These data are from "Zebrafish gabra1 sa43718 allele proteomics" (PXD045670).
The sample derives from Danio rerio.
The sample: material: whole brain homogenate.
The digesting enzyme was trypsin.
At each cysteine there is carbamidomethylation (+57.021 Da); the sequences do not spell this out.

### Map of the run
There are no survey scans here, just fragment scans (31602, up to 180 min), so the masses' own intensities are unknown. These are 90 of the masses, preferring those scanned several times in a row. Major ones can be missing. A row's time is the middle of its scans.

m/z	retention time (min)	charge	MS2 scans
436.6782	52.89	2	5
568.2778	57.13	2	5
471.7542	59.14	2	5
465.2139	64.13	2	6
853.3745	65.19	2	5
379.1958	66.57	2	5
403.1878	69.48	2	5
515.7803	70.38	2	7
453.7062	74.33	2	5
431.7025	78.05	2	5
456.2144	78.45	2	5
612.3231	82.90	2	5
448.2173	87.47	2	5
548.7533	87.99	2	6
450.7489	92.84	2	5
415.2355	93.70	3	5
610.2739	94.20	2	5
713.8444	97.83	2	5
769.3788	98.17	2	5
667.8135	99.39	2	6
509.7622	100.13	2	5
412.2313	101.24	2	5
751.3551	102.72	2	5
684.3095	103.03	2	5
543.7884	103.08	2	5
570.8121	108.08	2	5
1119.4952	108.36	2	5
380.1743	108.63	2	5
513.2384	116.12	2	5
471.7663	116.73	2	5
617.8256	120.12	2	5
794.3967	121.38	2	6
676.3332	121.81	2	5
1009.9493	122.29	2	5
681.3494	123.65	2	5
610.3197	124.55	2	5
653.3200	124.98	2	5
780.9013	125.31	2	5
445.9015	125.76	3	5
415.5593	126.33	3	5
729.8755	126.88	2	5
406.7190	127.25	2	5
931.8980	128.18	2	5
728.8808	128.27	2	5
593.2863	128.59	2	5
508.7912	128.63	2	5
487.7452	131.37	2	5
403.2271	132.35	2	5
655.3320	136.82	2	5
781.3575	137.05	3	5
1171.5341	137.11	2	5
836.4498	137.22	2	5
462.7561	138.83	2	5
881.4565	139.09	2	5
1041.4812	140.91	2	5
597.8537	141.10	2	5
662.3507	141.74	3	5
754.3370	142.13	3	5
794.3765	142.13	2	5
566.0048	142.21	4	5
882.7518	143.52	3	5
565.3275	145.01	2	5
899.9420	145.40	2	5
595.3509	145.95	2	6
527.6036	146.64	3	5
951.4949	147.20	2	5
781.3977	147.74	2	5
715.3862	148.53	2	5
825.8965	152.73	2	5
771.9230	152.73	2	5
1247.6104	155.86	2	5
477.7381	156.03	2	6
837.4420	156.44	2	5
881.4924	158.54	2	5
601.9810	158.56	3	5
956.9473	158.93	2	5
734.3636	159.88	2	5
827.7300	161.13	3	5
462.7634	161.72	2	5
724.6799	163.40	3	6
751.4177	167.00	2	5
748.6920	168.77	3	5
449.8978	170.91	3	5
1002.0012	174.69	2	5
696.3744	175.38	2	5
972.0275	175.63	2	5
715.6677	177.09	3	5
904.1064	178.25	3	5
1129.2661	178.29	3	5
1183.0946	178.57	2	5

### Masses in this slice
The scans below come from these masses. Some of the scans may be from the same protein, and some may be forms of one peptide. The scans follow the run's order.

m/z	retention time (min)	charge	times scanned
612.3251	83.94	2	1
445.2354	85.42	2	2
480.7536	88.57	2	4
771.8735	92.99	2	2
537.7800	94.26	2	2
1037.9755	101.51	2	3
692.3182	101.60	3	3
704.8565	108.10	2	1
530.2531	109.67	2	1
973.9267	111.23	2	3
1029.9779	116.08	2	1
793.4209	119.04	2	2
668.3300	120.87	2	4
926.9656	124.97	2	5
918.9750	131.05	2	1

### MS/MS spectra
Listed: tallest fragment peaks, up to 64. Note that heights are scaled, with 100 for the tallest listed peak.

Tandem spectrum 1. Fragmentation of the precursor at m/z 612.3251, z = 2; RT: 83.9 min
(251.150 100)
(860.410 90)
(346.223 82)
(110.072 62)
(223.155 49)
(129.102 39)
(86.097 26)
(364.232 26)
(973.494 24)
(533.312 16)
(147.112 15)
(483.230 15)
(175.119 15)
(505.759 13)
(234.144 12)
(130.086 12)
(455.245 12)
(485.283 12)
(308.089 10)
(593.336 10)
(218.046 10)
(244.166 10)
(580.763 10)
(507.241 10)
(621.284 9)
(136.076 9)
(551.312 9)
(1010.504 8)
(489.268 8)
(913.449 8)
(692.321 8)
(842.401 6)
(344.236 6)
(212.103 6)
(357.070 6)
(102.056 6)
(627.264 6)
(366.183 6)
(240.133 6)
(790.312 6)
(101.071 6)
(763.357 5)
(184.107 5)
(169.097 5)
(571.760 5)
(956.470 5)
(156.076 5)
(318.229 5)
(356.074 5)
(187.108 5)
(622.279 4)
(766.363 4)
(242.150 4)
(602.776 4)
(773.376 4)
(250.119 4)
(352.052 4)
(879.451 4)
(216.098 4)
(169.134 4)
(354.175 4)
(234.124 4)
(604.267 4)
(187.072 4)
Sequences that fit: {"HLIPAANSGESK": "near certain"}
Ion assignments: y1+ +K (147.11); y2+ +S (234.14); y5+ +SGE (507.24); y6+ +N (621.28); y7+ +A (692.32); y8+ +A (763.36); y9+ +P (860.41); y10+ +I (973.49); b2+ +HL (251.15); b3+ +I (364.23); y1-H2O+ (129.10); y1-NH3+ (130.09); y9-H2O+ (842.40); y10-NH3+ (956.47); b3-H2O+ (346.22); a2+ (223.16); internal PA (169.10); internal GE (187.07); internal PAA (240.13); internal PAAN (354.18); L/I immonium (86.10); E immonium (102.06); H immonium (110.07)

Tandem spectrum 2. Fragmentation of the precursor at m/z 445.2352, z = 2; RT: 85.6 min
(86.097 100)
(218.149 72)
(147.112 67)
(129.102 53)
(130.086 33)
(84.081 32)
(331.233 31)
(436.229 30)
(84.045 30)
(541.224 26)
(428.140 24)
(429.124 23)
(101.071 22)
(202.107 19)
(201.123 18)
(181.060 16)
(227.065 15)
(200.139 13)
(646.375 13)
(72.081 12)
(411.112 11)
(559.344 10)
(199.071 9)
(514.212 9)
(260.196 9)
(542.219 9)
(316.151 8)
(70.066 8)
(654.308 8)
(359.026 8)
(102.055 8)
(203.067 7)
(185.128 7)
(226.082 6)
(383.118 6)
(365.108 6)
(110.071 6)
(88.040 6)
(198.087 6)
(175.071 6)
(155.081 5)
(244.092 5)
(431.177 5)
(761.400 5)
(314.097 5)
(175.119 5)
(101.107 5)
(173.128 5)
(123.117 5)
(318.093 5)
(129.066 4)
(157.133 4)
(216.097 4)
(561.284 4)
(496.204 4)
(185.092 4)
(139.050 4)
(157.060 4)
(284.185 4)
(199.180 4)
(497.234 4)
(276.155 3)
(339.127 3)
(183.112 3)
Sequences that fit: {"QDSDIIAK": "near certain"}
Ion assignments: y1+ +K (147.11); y2+ +A (218.15); y3+ +I (331.23); y5+ +DI (559.34); y6+ +S (646.38); y7+ +D (761.40); b2+ +QD (244.09); y1-H2O+ (129.10); y1-NH3+ (130.09); y2-H2O+ (200.14); y2-NH3+ (201.12); b2-H2O+ (226.08); b2-NH3+ (227.07); b3-NH3+ (314.10); b4-H2O+ (428.14); b4-NH3+ (429.12); b5-H2O+ (541.22); b6-H2O+ (654.31); a1+ (101.07); a2+ (216.10); precursor-H2O++ (436.23); internal IA-CO (157.13); internal DS-CO (175.07); internal IA (185.13); internal DS (203.07); internal SDI (316.15); internal DSD (318.09); internal DSDI (431.18); Q-NH3 immonium (84.05); K-NH3 immonium (84.08); L/I immonium (86.10); D immonium (88.04); K immonium (101.11)

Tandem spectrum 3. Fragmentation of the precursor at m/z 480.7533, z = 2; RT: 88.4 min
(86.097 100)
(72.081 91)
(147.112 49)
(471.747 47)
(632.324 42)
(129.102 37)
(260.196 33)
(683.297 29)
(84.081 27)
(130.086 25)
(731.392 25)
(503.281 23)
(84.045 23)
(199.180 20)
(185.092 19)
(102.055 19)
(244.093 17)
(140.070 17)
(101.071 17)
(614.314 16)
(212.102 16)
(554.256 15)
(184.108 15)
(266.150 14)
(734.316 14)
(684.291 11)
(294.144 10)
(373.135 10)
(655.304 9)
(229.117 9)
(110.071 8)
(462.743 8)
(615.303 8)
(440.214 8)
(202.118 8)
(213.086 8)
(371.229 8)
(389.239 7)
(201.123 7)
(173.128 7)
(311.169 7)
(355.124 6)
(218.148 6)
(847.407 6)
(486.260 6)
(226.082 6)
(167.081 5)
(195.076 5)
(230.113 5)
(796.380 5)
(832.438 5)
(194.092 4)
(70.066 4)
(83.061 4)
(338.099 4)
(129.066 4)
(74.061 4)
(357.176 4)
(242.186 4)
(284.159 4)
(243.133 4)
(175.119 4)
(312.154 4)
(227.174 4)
Sequences that fit: {"QTVENELK": "near certain"}
Ion assignments: y1+ +K (147.11); y2+ +L (260.20); y3+ +E (389.24); y4+ +N (503.28); y5+ +E (632.32); y6+ +V (731.39); y7+ +T (832.44); b2+ +QT (230.11); y1-H2O+ (129.10); y1-NH3+ (130.09); y2-H2O+ (242.19); y3-H2O+ (371.23); y5-H2O+ (614.31); y5-NH3+ (615.30); b2-H2O+ (212.10); b2-NH3+ (213.09); b3-H2O+ (311.17); b3-NH3+ (312.15); b4-H2O+ (440.21); b5-H2O+ (554.26); b6-H2O+ (683.30); b7-H2O+ (796.38); a1+ (101.07); a2+ (202.12); precursor-H2O++ (471.75); internal TV-CO (173.13); internal TV (201.12); internal EN-H2O (226.08); internal VE (229.12); internal EL (243.13); internal EN (244.09); internal ENE-H2O (355.12); internal NEL (357.18); internal ENE (373.14); V immonium (72.08); T immonium (74.06); E-H2O immonium (84.05); K-NH3 immonium (84.08); L/I immonium (86.10); E immonium (102.06)

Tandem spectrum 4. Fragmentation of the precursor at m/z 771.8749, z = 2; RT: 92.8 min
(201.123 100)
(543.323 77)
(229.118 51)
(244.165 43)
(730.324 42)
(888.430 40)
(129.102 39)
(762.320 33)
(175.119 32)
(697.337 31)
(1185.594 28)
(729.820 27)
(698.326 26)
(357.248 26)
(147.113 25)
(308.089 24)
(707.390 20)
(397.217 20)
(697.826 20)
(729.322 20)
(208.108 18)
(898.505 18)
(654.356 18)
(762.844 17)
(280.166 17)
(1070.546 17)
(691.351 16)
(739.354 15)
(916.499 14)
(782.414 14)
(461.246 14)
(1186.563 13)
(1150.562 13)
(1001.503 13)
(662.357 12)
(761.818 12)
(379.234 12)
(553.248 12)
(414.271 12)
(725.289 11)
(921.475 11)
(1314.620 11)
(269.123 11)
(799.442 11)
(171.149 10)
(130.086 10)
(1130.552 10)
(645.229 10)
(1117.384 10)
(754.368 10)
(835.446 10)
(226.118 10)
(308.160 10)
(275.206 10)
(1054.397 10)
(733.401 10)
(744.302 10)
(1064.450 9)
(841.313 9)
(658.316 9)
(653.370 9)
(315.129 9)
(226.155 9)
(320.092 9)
Sequences that fit: {"DLEDGDVQQPGNKK": "near certain"}
Ion assignments: y1+ +K (147.11); y2+ +K (275.21); y5+ +PGN (543.32); y7+ +QQ (799.44); y8+ +V (898.51); y10+ +GD (1070.55); y11+ +D (1185.59); y12+ +E (1314.62); b2+ +DL (229.12); b6+ (645.23); b7+ +V (744.30); y1-H2O+ (129.10); y1-NH3+ (130.09); y6-NH3+ (654.36); y7-NH3+ (782.41); a2+ (201.12); internal PGN (269.12); internal PGNK (397.22)

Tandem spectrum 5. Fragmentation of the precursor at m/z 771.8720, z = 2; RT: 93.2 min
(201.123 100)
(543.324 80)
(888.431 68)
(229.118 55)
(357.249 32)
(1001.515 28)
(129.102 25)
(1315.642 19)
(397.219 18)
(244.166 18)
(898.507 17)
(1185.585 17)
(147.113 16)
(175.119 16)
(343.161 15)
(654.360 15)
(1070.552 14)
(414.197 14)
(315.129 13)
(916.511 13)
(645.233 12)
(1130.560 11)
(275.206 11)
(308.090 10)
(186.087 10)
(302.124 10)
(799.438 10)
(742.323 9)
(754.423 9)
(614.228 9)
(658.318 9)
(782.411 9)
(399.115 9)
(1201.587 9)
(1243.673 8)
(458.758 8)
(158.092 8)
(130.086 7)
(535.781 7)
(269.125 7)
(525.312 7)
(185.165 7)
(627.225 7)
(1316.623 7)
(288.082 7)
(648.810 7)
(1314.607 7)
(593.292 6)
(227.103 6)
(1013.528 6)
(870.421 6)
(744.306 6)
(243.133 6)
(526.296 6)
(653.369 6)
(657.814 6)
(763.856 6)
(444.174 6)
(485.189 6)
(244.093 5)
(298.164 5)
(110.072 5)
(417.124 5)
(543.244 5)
Same precursor as scan 4 and at about the same time. The peaks in common include that scan's y1+, y2+, y5+, y7+, y8+, y10+, y11+ and y12+.
Sequences that fit: {"DLEDGDVQQPGNKK": "near certain"}
Ion assignments: y1+ +K (147.11); y2+ +K (275.21); y5+ +PGN (543.32); y7+ +QQ (799.44); y8+ +V (898.51); y9+ +D (1013.53); y10+ +G (1070.55); y10++ (535.78); y11+ +D (1185.59); y11++ (593.29); y12+ +E (1314.61); y12++ (657.81); b2+ +DL (229.12); b6+ (645.23); b7+ +V (744.31); y1-H2O+ (129.10); y1-NH3+ (130.09); y5-NH3+ (526.30); y6-NH3+ (654.36); y7-NH3+ (782.41); y12-H2O++ (648.81); b6-H2O+ (627.23); a2+ (201.12); internal LE (243.13); internal PGN (269.13); internal DGD (288.08); internal DVQ (343.16); internal PGNK (397.22); internal EDGD (417.12); y12++ M+1 (658.32)

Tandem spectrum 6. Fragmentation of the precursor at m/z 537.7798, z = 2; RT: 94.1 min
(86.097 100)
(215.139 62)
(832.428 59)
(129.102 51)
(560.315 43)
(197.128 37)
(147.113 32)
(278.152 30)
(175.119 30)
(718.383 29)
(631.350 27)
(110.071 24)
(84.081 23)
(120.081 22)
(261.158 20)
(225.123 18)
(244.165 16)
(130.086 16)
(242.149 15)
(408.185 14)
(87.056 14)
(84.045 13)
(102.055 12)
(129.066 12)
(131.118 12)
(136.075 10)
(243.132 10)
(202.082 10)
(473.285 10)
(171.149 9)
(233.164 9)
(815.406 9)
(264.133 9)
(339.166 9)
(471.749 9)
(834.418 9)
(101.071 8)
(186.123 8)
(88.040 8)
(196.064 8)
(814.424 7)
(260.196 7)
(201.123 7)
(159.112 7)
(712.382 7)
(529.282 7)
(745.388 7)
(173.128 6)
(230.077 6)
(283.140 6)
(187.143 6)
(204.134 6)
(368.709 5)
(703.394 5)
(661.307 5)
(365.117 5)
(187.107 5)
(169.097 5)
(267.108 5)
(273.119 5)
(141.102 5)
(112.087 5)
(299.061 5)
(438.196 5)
Sequences that fit: {"EINSASNALR": "near certain"}
Ion assignments: y1+ +R (175.12); y4+ +NAL (473.29); y5+ +S (560.32); y6+ +A (631.35); y7+ +S (718.38); y8+ +N (832.43); b2+ +EI (243.13); y8-NH3+ (815.41); b2-H2O+ (225.12); b3-H2O+ (339.17); a1+ (102.06); a2+ (215.14); internal NS (202.08); internal NSA (273.12); E-H2O immonium (84.05); L/I immonium (86.10); N immonium (87.06); R-NH3 immonium (112.09)

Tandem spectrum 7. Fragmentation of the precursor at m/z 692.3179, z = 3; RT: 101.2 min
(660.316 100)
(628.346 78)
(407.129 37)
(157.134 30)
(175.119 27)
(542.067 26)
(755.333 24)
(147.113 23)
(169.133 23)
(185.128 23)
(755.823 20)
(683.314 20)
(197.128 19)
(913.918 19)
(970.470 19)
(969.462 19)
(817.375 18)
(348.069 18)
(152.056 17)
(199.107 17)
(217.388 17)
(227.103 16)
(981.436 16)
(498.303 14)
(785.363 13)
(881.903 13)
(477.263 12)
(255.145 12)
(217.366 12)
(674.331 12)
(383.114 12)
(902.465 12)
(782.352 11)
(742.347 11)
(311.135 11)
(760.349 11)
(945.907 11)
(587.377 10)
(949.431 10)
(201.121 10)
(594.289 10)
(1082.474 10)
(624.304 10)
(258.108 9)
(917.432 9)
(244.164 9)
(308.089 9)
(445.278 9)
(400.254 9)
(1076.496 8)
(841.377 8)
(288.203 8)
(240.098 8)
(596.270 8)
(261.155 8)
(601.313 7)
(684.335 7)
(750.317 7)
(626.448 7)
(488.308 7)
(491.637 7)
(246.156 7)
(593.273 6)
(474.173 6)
Sequences that fit: {"LAEQAERYDEM[+15.9949]VDSM[+15.9949]KK": "very likely"}
Ion assignments: y1+ +K (147.11); y4++ +SM[+15.9949]K (255.15); y5+ +D (624.30); y13++ (817.38); y15++ +EQ (945.91); y16++ +A (981.44); b2+ +LA (185.13); b9+ (1076.50); y4-CH4SO+ (445.28); y13-CH4SO++ (785.36); y15-CH4SO++ (913.92); y16-CH4SO++ (949.43); a2+ (157.13)

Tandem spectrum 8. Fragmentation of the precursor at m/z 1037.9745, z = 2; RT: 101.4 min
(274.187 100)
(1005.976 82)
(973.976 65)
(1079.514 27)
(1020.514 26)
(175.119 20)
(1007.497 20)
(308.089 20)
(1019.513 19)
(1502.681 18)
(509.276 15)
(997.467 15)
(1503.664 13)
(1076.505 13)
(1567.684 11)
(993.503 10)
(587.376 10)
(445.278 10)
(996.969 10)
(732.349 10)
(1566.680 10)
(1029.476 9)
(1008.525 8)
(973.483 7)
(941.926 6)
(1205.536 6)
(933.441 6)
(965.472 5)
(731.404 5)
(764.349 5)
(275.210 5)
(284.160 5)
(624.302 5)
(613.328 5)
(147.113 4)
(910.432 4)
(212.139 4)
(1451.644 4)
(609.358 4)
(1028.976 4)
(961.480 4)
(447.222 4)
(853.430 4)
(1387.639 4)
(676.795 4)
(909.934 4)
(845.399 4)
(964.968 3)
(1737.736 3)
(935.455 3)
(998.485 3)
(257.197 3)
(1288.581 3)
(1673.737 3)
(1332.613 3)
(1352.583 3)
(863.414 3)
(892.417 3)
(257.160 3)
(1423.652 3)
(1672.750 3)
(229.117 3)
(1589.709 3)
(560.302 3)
The same neutral mass as scan 7, in a different charge state and at about the same time. The peaks in common include that scan's b9+, y1+ and y5+.
Sequences that fit: {"LAEQAERYDEM[+15.9949]VDSM[+15.9949]KK": "very likely"}
Ion assignments: y1+ +K (147.11); y2+ +K (275.21); y4+ +SM[+15.9949] (509.28); y5+ +D (624.30); b8+ (961.48); b9+ +D (1076.51); b10+ +E (1205.54); b11+ +M[+15.9949] (1352.58); b11++ (676.80); b12+ +V (1451.64); b13+ +D (1566.68); y2-H2O+ (257.20); y4-CH4SO+ (445.28); y5-CH4SO+ (560.30); y8-CH4SO+ (935.46); b11-CH4SO+ (1288.58); b13-CH4SO+ (1502.68); b14-CH4SO+ (1589.71); a12+ (1423.65); precursor-CH4SO++ (1005.98); precursor-H2O++ (1028.98); precursor-NH3++ (1029.48); b13+ M+1 (1567.68)

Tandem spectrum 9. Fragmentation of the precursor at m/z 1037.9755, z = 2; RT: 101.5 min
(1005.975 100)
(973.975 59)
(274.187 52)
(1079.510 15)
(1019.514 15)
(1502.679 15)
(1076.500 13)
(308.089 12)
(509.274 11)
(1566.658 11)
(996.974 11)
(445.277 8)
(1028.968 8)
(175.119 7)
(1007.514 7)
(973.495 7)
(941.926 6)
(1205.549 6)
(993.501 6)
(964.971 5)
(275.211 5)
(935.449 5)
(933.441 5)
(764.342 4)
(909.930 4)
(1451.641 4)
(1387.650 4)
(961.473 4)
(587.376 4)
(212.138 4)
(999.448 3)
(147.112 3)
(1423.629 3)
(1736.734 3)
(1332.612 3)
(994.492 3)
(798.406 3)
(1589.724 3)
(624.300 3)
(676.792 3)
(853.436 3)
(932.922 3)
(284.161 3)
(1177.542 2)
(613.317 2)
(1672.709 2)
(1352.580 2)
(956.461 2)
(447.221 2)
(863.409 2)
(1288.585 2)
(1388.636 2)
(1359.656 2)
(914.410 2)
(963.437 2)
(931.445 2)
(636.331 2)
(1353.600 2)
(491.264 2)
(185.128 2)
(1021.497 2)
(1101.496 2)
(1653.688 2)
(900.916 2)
The same precursor as scan 8 and at about the same time. Shared peaks include scan 8's b11+, b11++, b12+, b13+, y1+, y2+, y4+ and y5+.
Sequences that fit: {"LAEQAERYDEM[+15.9949]VDSM[+15.9949]KK": "near certain"}
Ion assignments: y1+ +K (147.11); y2+ +K (275.21); y4+ +SM[+15.9949] (509.27); y5+ +D (624.30); y8+ +EM[+15.9949]V (999.45); b2+ +LA (185.13); b7+ (798.41); b8+ +Y (961.47); b9+ +D (1076.50); b10+ +E (1205.55); b11+ +M[+15.9949] (1352.58); b11++ (676.79); b12+ +V (1451.64); b13+ +D (1566.66); b14+ +S (1653.69); y4-CH4SO+ (445.28); y4-H2O+ (491.26); y8-CH4SO+ (935.45); b11-CH4SO+ (1288.59); b12-CH4SO+ (1387.65); b13-CH4SO+ (1502.68); b15-CH4SO+ (1736.73); a10+ (1177.54); precursor-CH4SO++ (1005.98); precursor-H2O++ (1028.97)

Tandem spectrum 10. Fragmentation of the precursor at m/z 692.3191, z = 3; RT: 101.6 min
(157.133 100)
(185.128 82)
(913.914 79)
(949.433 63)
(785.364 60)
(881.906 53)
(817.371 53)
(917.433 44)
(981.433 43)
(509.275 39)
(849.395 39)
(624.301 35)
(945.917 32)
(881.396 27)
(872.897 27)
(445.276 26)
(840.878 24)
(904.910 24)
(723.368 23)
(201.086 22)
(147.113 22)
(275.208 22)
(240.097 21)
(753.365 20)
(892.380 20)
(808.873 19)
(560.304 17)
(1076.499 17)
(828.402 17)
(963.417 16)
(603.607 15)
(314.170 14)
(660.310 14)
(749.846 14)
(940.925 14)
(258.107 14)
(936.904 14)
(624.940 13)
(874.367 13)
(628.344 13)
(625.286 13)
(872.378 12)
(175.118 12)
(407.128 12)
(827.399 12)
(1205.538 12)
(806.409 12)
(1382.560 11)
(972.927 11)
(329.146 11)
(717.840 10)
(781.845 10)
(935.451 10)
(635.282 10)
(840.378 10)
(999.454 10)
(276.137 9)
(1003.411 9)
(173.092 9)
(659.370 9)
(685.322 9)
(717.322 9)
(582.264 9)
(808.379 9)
Same neutral mass as scan 9, at another charge and at about the same time. Shared peaks include that scan's b2+, b9+, b10+, y1+, y2+, y4+, y5+ and y8+.
Sequences that fit: {"LAEQAERYDEM[+15.9949]VDSM[+15.9949]KK": "near certain"}
Ion assignments: y1+ +K (147.11); y2+ +K (275.21); y4+ +SM[+15.9949] (509.28); y5+ +D (624.30); y6+ +V (723.37); y8+ +EM[+15.9949] (999.45); y11++ +RYD (717.32); y12++ +E (781.85); y13++ +A (817.37); y14++ +Q (881.40); y15++ +E (945.92); y16++ +A (981.43); b2+ +LA (185.13); b3+ +E (314.17); b9+ (1076.50); b10+ +E (1205.54); y4-CH4SO+ (445.28); y5-CH4SO+ (560.30); y6-CH4SO+ (659.37); y7-CH4SO+ (806.41); y8-CH4SO+ (935.45); y11-CH4SO++ (685.32); y12-CH4SO++ (749.85); y13-CH4SO++ (785.36); y14-CH4SO++ (849.40); y15-CH4SO++ (913.91); y15-H2O++ (936.90); y16-CH4SO++ (949.43); y16-NH3++ (972.93); b6-NH3+ (625.29); a2+ (157.13); internal AE-CO (173.09); internal AE (201.09); internal EQ-H2O (240.10); internal EQ (258.11); internal M[+15.9949]K (276.14); internal AEQ (329.15)

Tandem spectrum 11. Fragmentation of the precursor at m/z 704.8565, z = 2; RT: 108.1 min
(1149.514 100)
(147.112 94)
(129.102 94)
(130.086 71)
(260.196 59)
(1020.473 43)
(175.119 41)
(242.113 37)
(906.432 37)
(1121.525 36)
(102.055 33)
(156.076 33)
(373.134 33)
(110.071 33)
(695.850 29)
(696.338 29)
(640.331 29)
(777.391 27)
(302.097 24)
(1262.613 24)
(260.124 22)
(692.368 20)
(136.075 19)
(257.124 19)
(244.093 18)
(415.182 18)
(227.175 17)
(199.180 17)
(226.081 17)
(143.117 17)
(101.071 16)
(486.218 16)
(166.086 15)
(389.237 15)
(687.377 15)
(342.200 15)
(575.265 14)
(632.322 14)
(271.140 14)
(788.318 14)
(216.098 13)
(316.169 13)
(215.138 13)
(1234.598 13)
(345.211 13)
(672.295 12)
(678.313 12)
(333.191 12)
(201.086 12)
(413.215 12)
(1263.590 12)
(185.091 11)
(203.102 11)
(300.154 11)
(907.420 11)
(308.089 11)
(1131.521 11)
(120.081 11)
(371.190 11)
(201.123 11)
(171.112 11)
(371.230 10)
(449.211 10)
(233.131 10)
Against scan 3, the neutral mass is about 448.21 Da heavier. Recurring here: that scan's y1+, y2+, y3+ and y5+. Moved by the same mass: scan 3's b2+ to 678.31 (b5+ here).
Sequences that fit: {"EYRQTVENELK": "near certain"}
Ion assignments: y1+ +K (147.11); y2+ +L (260.20); y3+ +E (389.24); y5+ +EN (632.32); y10++ (640.33); b3+ +EYR (449.21); b5+ +QT (678.31); b6+ +V (777.39); b7+ +E (906.43); b8+ +N (1020.47); b9+ +E (1149.51); b9++ (575.27); b10+ +L (1262.61); y1-H2O+ (129.10); y1-NH3+ (130.09); y3-H2O+ (371.23); b9-H2O+ (1131.52); a1+ (102.06); a9+ (1121.53); a10+ (1234.60); precursor-H2O++ (695.85); precursor-NH3++ (696.34); internal TV (201.12); internal EN-CO (216.10); internal EN-H2O (226.08); internal EN (244.09); internal ENE (373.13); internal ENEL (486.22); Q immonium (101.07); Y immonium (136.08)

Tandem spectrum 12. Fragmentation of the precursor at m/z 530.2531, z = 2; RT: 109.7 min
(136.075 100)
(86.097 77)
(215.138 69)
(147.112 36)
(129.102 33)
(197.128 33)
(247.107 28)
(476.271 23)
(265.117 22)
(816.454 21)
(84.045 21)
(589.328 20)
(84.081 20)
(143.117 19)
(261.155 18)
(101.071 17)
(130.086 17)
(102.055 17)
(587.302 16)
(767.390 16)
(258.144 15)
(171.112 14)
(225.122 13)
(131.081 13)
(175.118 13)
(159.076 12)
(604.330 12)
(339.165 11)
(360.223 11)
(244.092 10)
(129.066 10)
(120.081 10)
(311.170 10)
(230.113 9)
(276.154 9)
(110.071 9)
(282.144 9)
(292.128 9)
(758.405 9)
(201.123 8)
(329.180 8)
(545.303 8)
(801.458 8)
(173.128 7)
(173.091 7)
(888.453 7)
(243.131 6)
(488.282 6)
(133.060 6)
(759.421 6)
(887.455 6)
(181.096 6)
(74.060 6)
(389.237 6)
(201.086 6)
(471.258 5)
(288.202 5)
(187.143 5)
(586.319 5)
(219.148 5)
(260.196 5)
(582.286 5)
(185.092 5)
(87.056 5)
Sequences that fit: {"EYYQSLEK": "near certain"}
Ion assignments: y1+ +K (147.11); y2+ +E (276.15); y3+ +L (389.24); y4+ +S (476.27); y5+ +Q (604.33); y6+ +Y (767.39); y1-H2O+ (129.10); y1-NH3+ (130.09); y2-H2O+ (258.14); y5-H2O+ (586.32); y5-NH3+ (587.30); a1+ (102.06); a2+ (265.12); internal QSL-H2O (311.17); internal QSL (329.18); E-H2O immonium (84.05); K-NH3 immonium (84.08); L/I immonium (86.10); Q immonium (101.07); Y immonium (136.08)
Likely also present: EIGGLTQVNK, charge 2, m/z 529.80; its peaks: b2+ (243.13); y2+ (261.16); y3+ (360.22); y4+ (488.28); y5+ (589.33); y8+ (816.45)

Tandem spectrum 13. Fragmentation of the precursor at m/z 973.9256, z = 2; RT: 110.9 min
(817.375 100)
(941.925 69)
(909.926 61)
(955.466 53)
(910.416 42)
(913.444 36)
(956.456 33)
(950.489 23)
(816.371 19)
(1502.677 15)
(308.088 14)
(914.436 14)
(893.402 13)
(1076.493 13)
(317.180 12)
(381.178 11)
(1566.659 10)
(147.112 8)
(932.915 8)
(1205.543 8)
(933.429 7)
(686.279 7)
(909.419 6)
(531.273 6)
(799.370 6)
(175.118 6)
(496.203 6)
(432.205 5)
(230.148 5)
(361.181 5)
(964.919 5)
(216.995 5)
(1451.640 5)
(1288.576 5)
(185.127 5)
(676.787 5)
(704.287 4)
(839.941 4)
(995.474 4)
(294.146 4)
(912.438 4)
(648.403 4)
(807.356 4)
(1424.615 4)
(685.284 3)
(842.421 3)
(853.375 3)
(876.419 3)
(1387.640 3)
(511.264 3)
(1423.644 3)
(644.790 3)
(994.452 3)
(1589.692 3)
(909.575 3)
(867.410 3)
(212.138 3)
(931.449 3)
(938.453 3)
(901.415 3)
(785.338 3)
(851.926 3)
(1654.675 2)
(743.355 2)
Compared with scan 7, this peptide measures about 128.10 Da lighter. The peaks in common include that scan's b2+, b9+ and y1+. Shifted by that mass: scan 7's y5+ to 496.20 (y4+ here).
Sequences that fit: {"LAEQAERYDEM[+15.9949]VDSM[+15.9949]K": "very likely"}
Ion assignments: y1+ +K (147.11); y2+ +M[+15.9949] (294.15); y3+ +S (381.18); y4+ +D (496.20); b2+ +LA (185.13); b9+ (1076.49); b10+ +E (1205.54); b11++ +M[+15.9949] (676.79); b12+ +V (1451.64); b13+ +D (1566.66); y2-CH4SO+ (230.15); y3-CH4SO+ (317.18); y4-CH4SO+ (432.21); y5-CH4SO+ (531.27); b11-CH4SO+ (1288.58); b12-CH4SO+ (1387.64); b14-CH4SO+ (1589.69); a12+ (1423.64); precursor-CH4SO++ (941.93); precursor-H2O++ (964.92)

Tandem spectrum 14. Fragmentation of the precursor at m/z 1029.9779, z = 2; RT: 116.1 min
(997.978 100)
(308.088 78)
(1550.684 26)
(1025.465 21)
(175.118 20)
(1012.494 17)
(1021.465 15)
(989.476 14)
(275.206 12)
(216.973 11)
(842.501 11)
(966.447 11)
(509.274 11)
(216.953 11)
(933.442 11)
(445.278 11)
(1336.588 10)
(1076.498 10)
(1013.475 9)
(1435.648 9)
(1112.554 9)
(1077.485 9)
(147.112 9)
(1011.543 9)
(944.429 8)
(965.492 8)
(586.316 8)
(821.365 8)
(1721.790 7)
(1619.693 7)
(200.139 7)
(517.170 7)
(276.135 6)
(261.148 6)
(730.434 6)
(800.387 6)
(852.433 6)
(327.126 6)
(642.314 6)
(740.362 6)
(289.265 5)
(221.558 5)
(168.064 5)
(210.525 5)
Against scan 8, the neutral mass is about 15.99 Da lighter. Recurring here: scan 8's b9+, y1+, y2+ and y4+. Moved by the same mass: scan 8's b11+ to 1336.59, b12+ to 1435.65, b13+ to 1550.68.
Sequences that fit: {"LAEQAERYDEMVDSM[+15.9949]KK": "very likely"}
Ion assignments: y1+ +K (147.11); y2+ +K (275.21); y4+ +SM[+15.9949] (509.27); b6+ (642.31); b9+ +RYD (1076.50); b11+ +EM (1336.59); b12+ +V (1435.65); b13+ +D (1550.68); y4-CH4SO+ (445.28); b8-NH3+ (944.43); b14-H2O+ (1619.69); precursor-CH4SO++ (997.98); precursor-NH3++ (1021.47)

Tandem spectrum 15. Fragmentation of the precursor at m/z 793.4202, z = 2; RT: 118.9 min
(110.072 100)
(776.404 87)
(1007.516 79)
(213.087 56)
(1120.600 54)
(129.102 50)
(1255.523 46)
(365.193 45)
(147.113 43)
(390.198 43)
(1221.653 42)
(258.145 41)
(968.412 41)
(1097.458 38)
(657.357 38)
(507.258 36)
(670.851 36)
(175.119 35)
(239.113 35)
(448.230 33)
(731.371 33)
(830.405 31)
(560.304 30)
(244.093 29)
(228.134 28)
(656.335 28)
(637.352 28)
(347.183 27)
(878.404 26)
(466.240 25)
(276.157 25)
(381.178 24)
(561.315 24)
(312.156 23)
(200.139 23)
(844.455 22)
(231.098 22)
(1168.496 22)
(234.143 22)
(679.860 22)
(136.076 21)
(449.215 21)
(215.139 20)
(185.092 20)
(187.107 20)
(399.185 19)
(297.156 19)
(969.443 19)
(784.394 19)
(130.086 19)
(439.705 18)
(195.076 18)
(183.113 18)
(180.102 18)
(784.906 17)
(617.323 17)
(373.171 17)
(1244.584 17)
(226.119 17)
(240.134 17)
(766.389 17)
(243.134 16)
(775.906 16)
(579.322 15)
Sequences that fit: {"LNHTIYINNLNEK": "near certain"}
Ion assignments: y1+ +K (147.11); y2+ +E (276.16); y3+ +N (390.20); y5+ +NL (617.32); y6+ +N (731.37); y7+ +I (844.46); y8+ +Y (1007.52); y9+ +I (1120.60); y10+ +T (1221.65); y11++ +H (679.86); b2+ +LN (228.13); b3+ +H (365.19); b4+ +T (466.24); b5+ +I (579.32); y1-H2O+ (129.10); y1-NH3+ (130.09); y2-H2O+ (258.15); y3-NH3+ (373.17); y11-H2O++ (670.85); b3-H2O+ (347.18); b4-H2O+ (448.23); b4-NH3+ (449.22); b5-H2O+ (561.32); a2+ (200.14); precursor-NH3++ (784.91); internal TI (215.14); internal HT (239.11); internal NE (244.09); H immonium (110.07); Y immonium (136.08)

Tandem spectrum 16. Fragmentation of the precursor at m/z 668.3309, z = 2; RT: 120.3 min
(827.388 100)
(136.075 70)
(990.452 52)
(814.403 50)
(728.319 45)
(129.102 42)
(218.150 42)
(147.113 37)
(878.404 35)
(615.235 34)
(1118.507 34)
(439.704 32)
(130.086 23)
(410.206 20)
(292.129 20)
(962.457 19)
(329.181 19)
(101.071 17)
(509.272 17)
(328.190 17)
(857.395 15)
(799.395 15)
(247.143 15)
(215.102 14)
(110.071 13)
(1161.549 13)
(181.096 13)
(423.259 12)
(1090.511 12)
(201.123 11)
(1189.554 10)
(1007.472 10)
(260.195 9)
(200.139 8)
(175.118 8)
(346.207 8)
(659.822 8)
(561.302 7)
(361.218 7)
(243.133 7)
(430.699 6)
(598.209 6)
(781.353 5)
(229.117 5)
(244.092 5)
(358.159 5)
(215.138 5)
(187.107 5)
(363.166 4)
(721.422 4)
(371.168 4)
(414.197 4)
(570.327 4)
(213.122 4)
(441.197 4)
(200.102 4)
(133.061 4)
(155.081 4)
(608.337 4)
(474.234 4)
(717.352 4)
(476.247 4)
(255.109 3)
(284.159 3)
Sequences that fit: {"[+42.0106]-GDREDLVYQAK": "near certain"}
Ion assignments: y1+ +K (147.11); y2+ +A (218.15); y3+ +Q (346.21); y4+ +Y (509.27); y5+ +V (608.34); y6+ +L (721.42); y6++ (361.22); y9++ +RED (561.30); b3+ +[+42.0106]-GDR (371.17); b5+ +ED (615.24); b6+ +L (728.32); b7+ +V (827.39); b7++ (414.20); b8+ +Y (990.45); b9+ +Q (1118.51); b10+ +A (1189.55); y1-H2O+ (129.10); y1-NH3+ (130.09); y2-H2O+ (200.14); y2-NH3+ (201.12); y3-NH3+ (329.18); b5-NH3+ (598.21); a7+ (799.40); a8+ (962.46); a9+ (1090.51); a10+ (1161.55); precursor-NH3++ (659.82); internal QA (200.10); internal DL (229.12); internal YQ (292.13); internal EDL (358.16); internal YQA (363.17); Q immonium (101.07); Y immonium (136.08)

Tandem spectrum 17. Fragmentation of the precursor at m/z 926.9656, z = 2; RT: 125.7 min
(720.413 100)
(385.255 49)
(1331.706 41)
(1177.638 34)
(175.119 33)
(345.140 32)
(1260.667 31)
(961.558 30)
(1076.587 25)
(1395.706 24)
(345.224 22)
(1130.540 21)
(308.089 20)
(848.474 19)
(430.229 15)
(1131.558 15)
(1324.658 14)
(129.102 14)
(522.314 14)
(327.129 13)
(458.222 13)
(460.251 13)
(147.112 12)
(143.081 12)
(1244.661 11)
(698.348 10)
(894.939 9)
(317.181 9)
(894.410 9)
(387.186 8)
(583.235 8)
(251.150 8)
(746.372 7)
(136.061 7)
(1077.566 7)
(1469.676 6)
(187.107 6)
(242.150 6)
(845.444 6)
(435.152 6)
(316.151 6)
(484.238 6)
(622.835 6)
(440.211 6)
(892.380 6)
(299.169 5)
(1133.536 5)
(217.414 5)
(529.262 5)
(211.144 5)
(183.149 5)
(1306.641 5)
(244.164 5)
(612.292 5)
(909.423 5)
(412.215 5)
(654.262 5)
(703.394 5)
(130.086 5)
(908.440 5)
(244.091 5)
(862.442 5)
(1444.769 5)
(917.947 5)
Sequences that fit: {"AASDIAM[+15.9949]TDLQPTHPIR": "near certain"}
Ion assignments: y1+ +R (175.12); y3+ +PI (385.26); y4+ +H (522.31); y6+ +PT (720.41); y7+ +Q (848.47); y8+ +L (961.56); y9+ +D (1076.59); y10+ +T (1177.64); y11+ +M[+15.9949] (1324.66); y12+ +A (1395.71); y12++ (698.35); b2+ +AA (143.08); b4+ +SD (345.14); b5+ +I (458.22); b6+ +A (529.26); b9+ +M[+15.9949]TD (892.38); y6-NH3+ (703.39); y11-CH4SO+ (1260.67); y11-H2O+ (1306.64); y12-CH4SO+ (1331.71); b4-H2O+ (327.13); b5-H2O+ (440.21); a5+ (430.23); precursor-H2O++ (917.95); internal PI-CO (183.15); internal PI (211.14); internal LQ (242.15); internal SDI (316.15); internal ASDI (387.19); internal AM[+15.9949]TD (435.15)

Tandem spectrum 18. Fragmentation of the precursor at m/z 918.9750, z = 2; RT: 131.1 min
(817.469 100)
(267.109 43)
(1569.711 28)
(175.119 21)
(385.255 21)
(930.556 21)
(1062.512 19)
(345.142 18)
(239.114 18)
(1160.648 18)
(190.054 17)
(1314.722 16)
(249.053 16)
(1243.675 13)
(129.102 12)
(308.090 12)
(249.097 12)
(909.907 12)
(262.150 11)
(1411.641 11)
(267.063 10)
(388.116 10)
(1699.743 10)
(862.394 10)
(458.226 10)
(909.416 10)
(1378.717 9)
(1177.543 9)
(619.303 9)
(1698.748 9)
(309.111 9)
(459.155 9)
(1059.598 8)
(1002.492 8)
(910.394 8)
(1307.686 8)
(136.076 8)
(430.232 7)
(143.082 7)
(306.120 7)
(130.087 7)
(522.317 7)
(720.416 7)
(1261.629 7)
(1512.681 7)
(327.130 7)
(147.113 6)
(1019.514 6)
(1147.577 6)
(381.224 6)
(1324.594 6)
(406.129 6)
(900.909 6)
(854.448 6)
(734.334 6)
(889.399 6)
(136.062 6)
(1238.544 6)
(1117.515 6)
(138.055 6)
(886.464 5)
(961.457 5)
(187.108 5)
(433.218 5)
Sequences that fit: {"AASDIAM[+15.9949]TELPPTHPIR selected as M+1": "very likely"}
Ion assignments: y1+ +R (175.12); y3+ +PI (385.26); y4+ +H (522.32); y6+ +PT (720.42); y7+ +P (817.47); y8+ +L (930.56); y9+ +E (1059.60); y10+ +T (1160.65); y11+ +M[+15.9949] (1307.69); y12+ +A (1378.72); b2+ +AA (143.08); b4+ +SD (345.14); b5+ +I (458.23); y11-CH4SO+ (1243.68); y12-CH4SO+ (1314.72); b4-H2O+ (327.13); a5+ (430.23); internal PPTH (433.22)

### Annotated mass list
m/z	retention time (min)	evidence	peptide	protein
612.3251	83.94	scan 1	HLIPAANSGESK	ywhae1
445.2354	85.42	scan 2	QDSDIIAK	snrpa
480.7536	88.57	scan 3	QTVENELK	ywhae1
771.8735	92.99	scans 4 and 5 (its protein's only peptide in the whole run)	DLEDGDVQQPGNKK	brd3b (rests on one peptide)
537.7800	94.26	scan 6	EINSASNALR	snrpa
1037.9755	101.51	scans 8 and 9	LAEQAERYDEM[+15.9949]VDSM[+15.9949]KK	ywhae1
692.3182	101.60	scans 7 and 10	LAEQAERYDEM[+15.9949]VDSM[+15.9949]KK	ywhae1
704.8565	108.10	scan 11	EYRQTVENELK	ywhae1
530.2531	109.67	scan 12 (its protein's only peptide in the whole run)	EYYQSLEK	papss1 (rests on one peptide)
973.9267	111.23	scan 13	LAEQAERYDEM[+15.9949]VDSM[+15.9949]K	ywhae1
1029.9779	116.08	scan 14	LAEQAERYDEMVDSM[+15.9949]KK	ywhae1
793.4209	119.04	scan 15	LNHTIYINNLNEK	snrpa
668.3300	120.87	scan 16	[+42.0106]-GDREDLVYQAK	ywhae1
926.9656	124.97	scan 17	AASDIAM[+15.9949]TDLQPTHPIR	ywhae1
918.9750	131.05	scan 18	AASDIAM[+15.9949]TELPPTHPIR selected as M+1	ywhae2

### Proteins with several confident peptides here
- Scans 1, 3, 7, 8, 9, 10, 11, 13, 14, 16 and 17: 7 peptides of 14-3-3 protein epsilon (ywhae1, Q7ZW20). These scans cover residues 2-29, 84-94, 107-118 and 154-170 of its 255 residues.
- Scans 2, 6 and 15: 3 peptides of U1 small nuclear ribonucleoprotein A (snrpa, Q6P2T1). These scans cover residues 8-20, 61-70 and 89-96 of its 281 residues.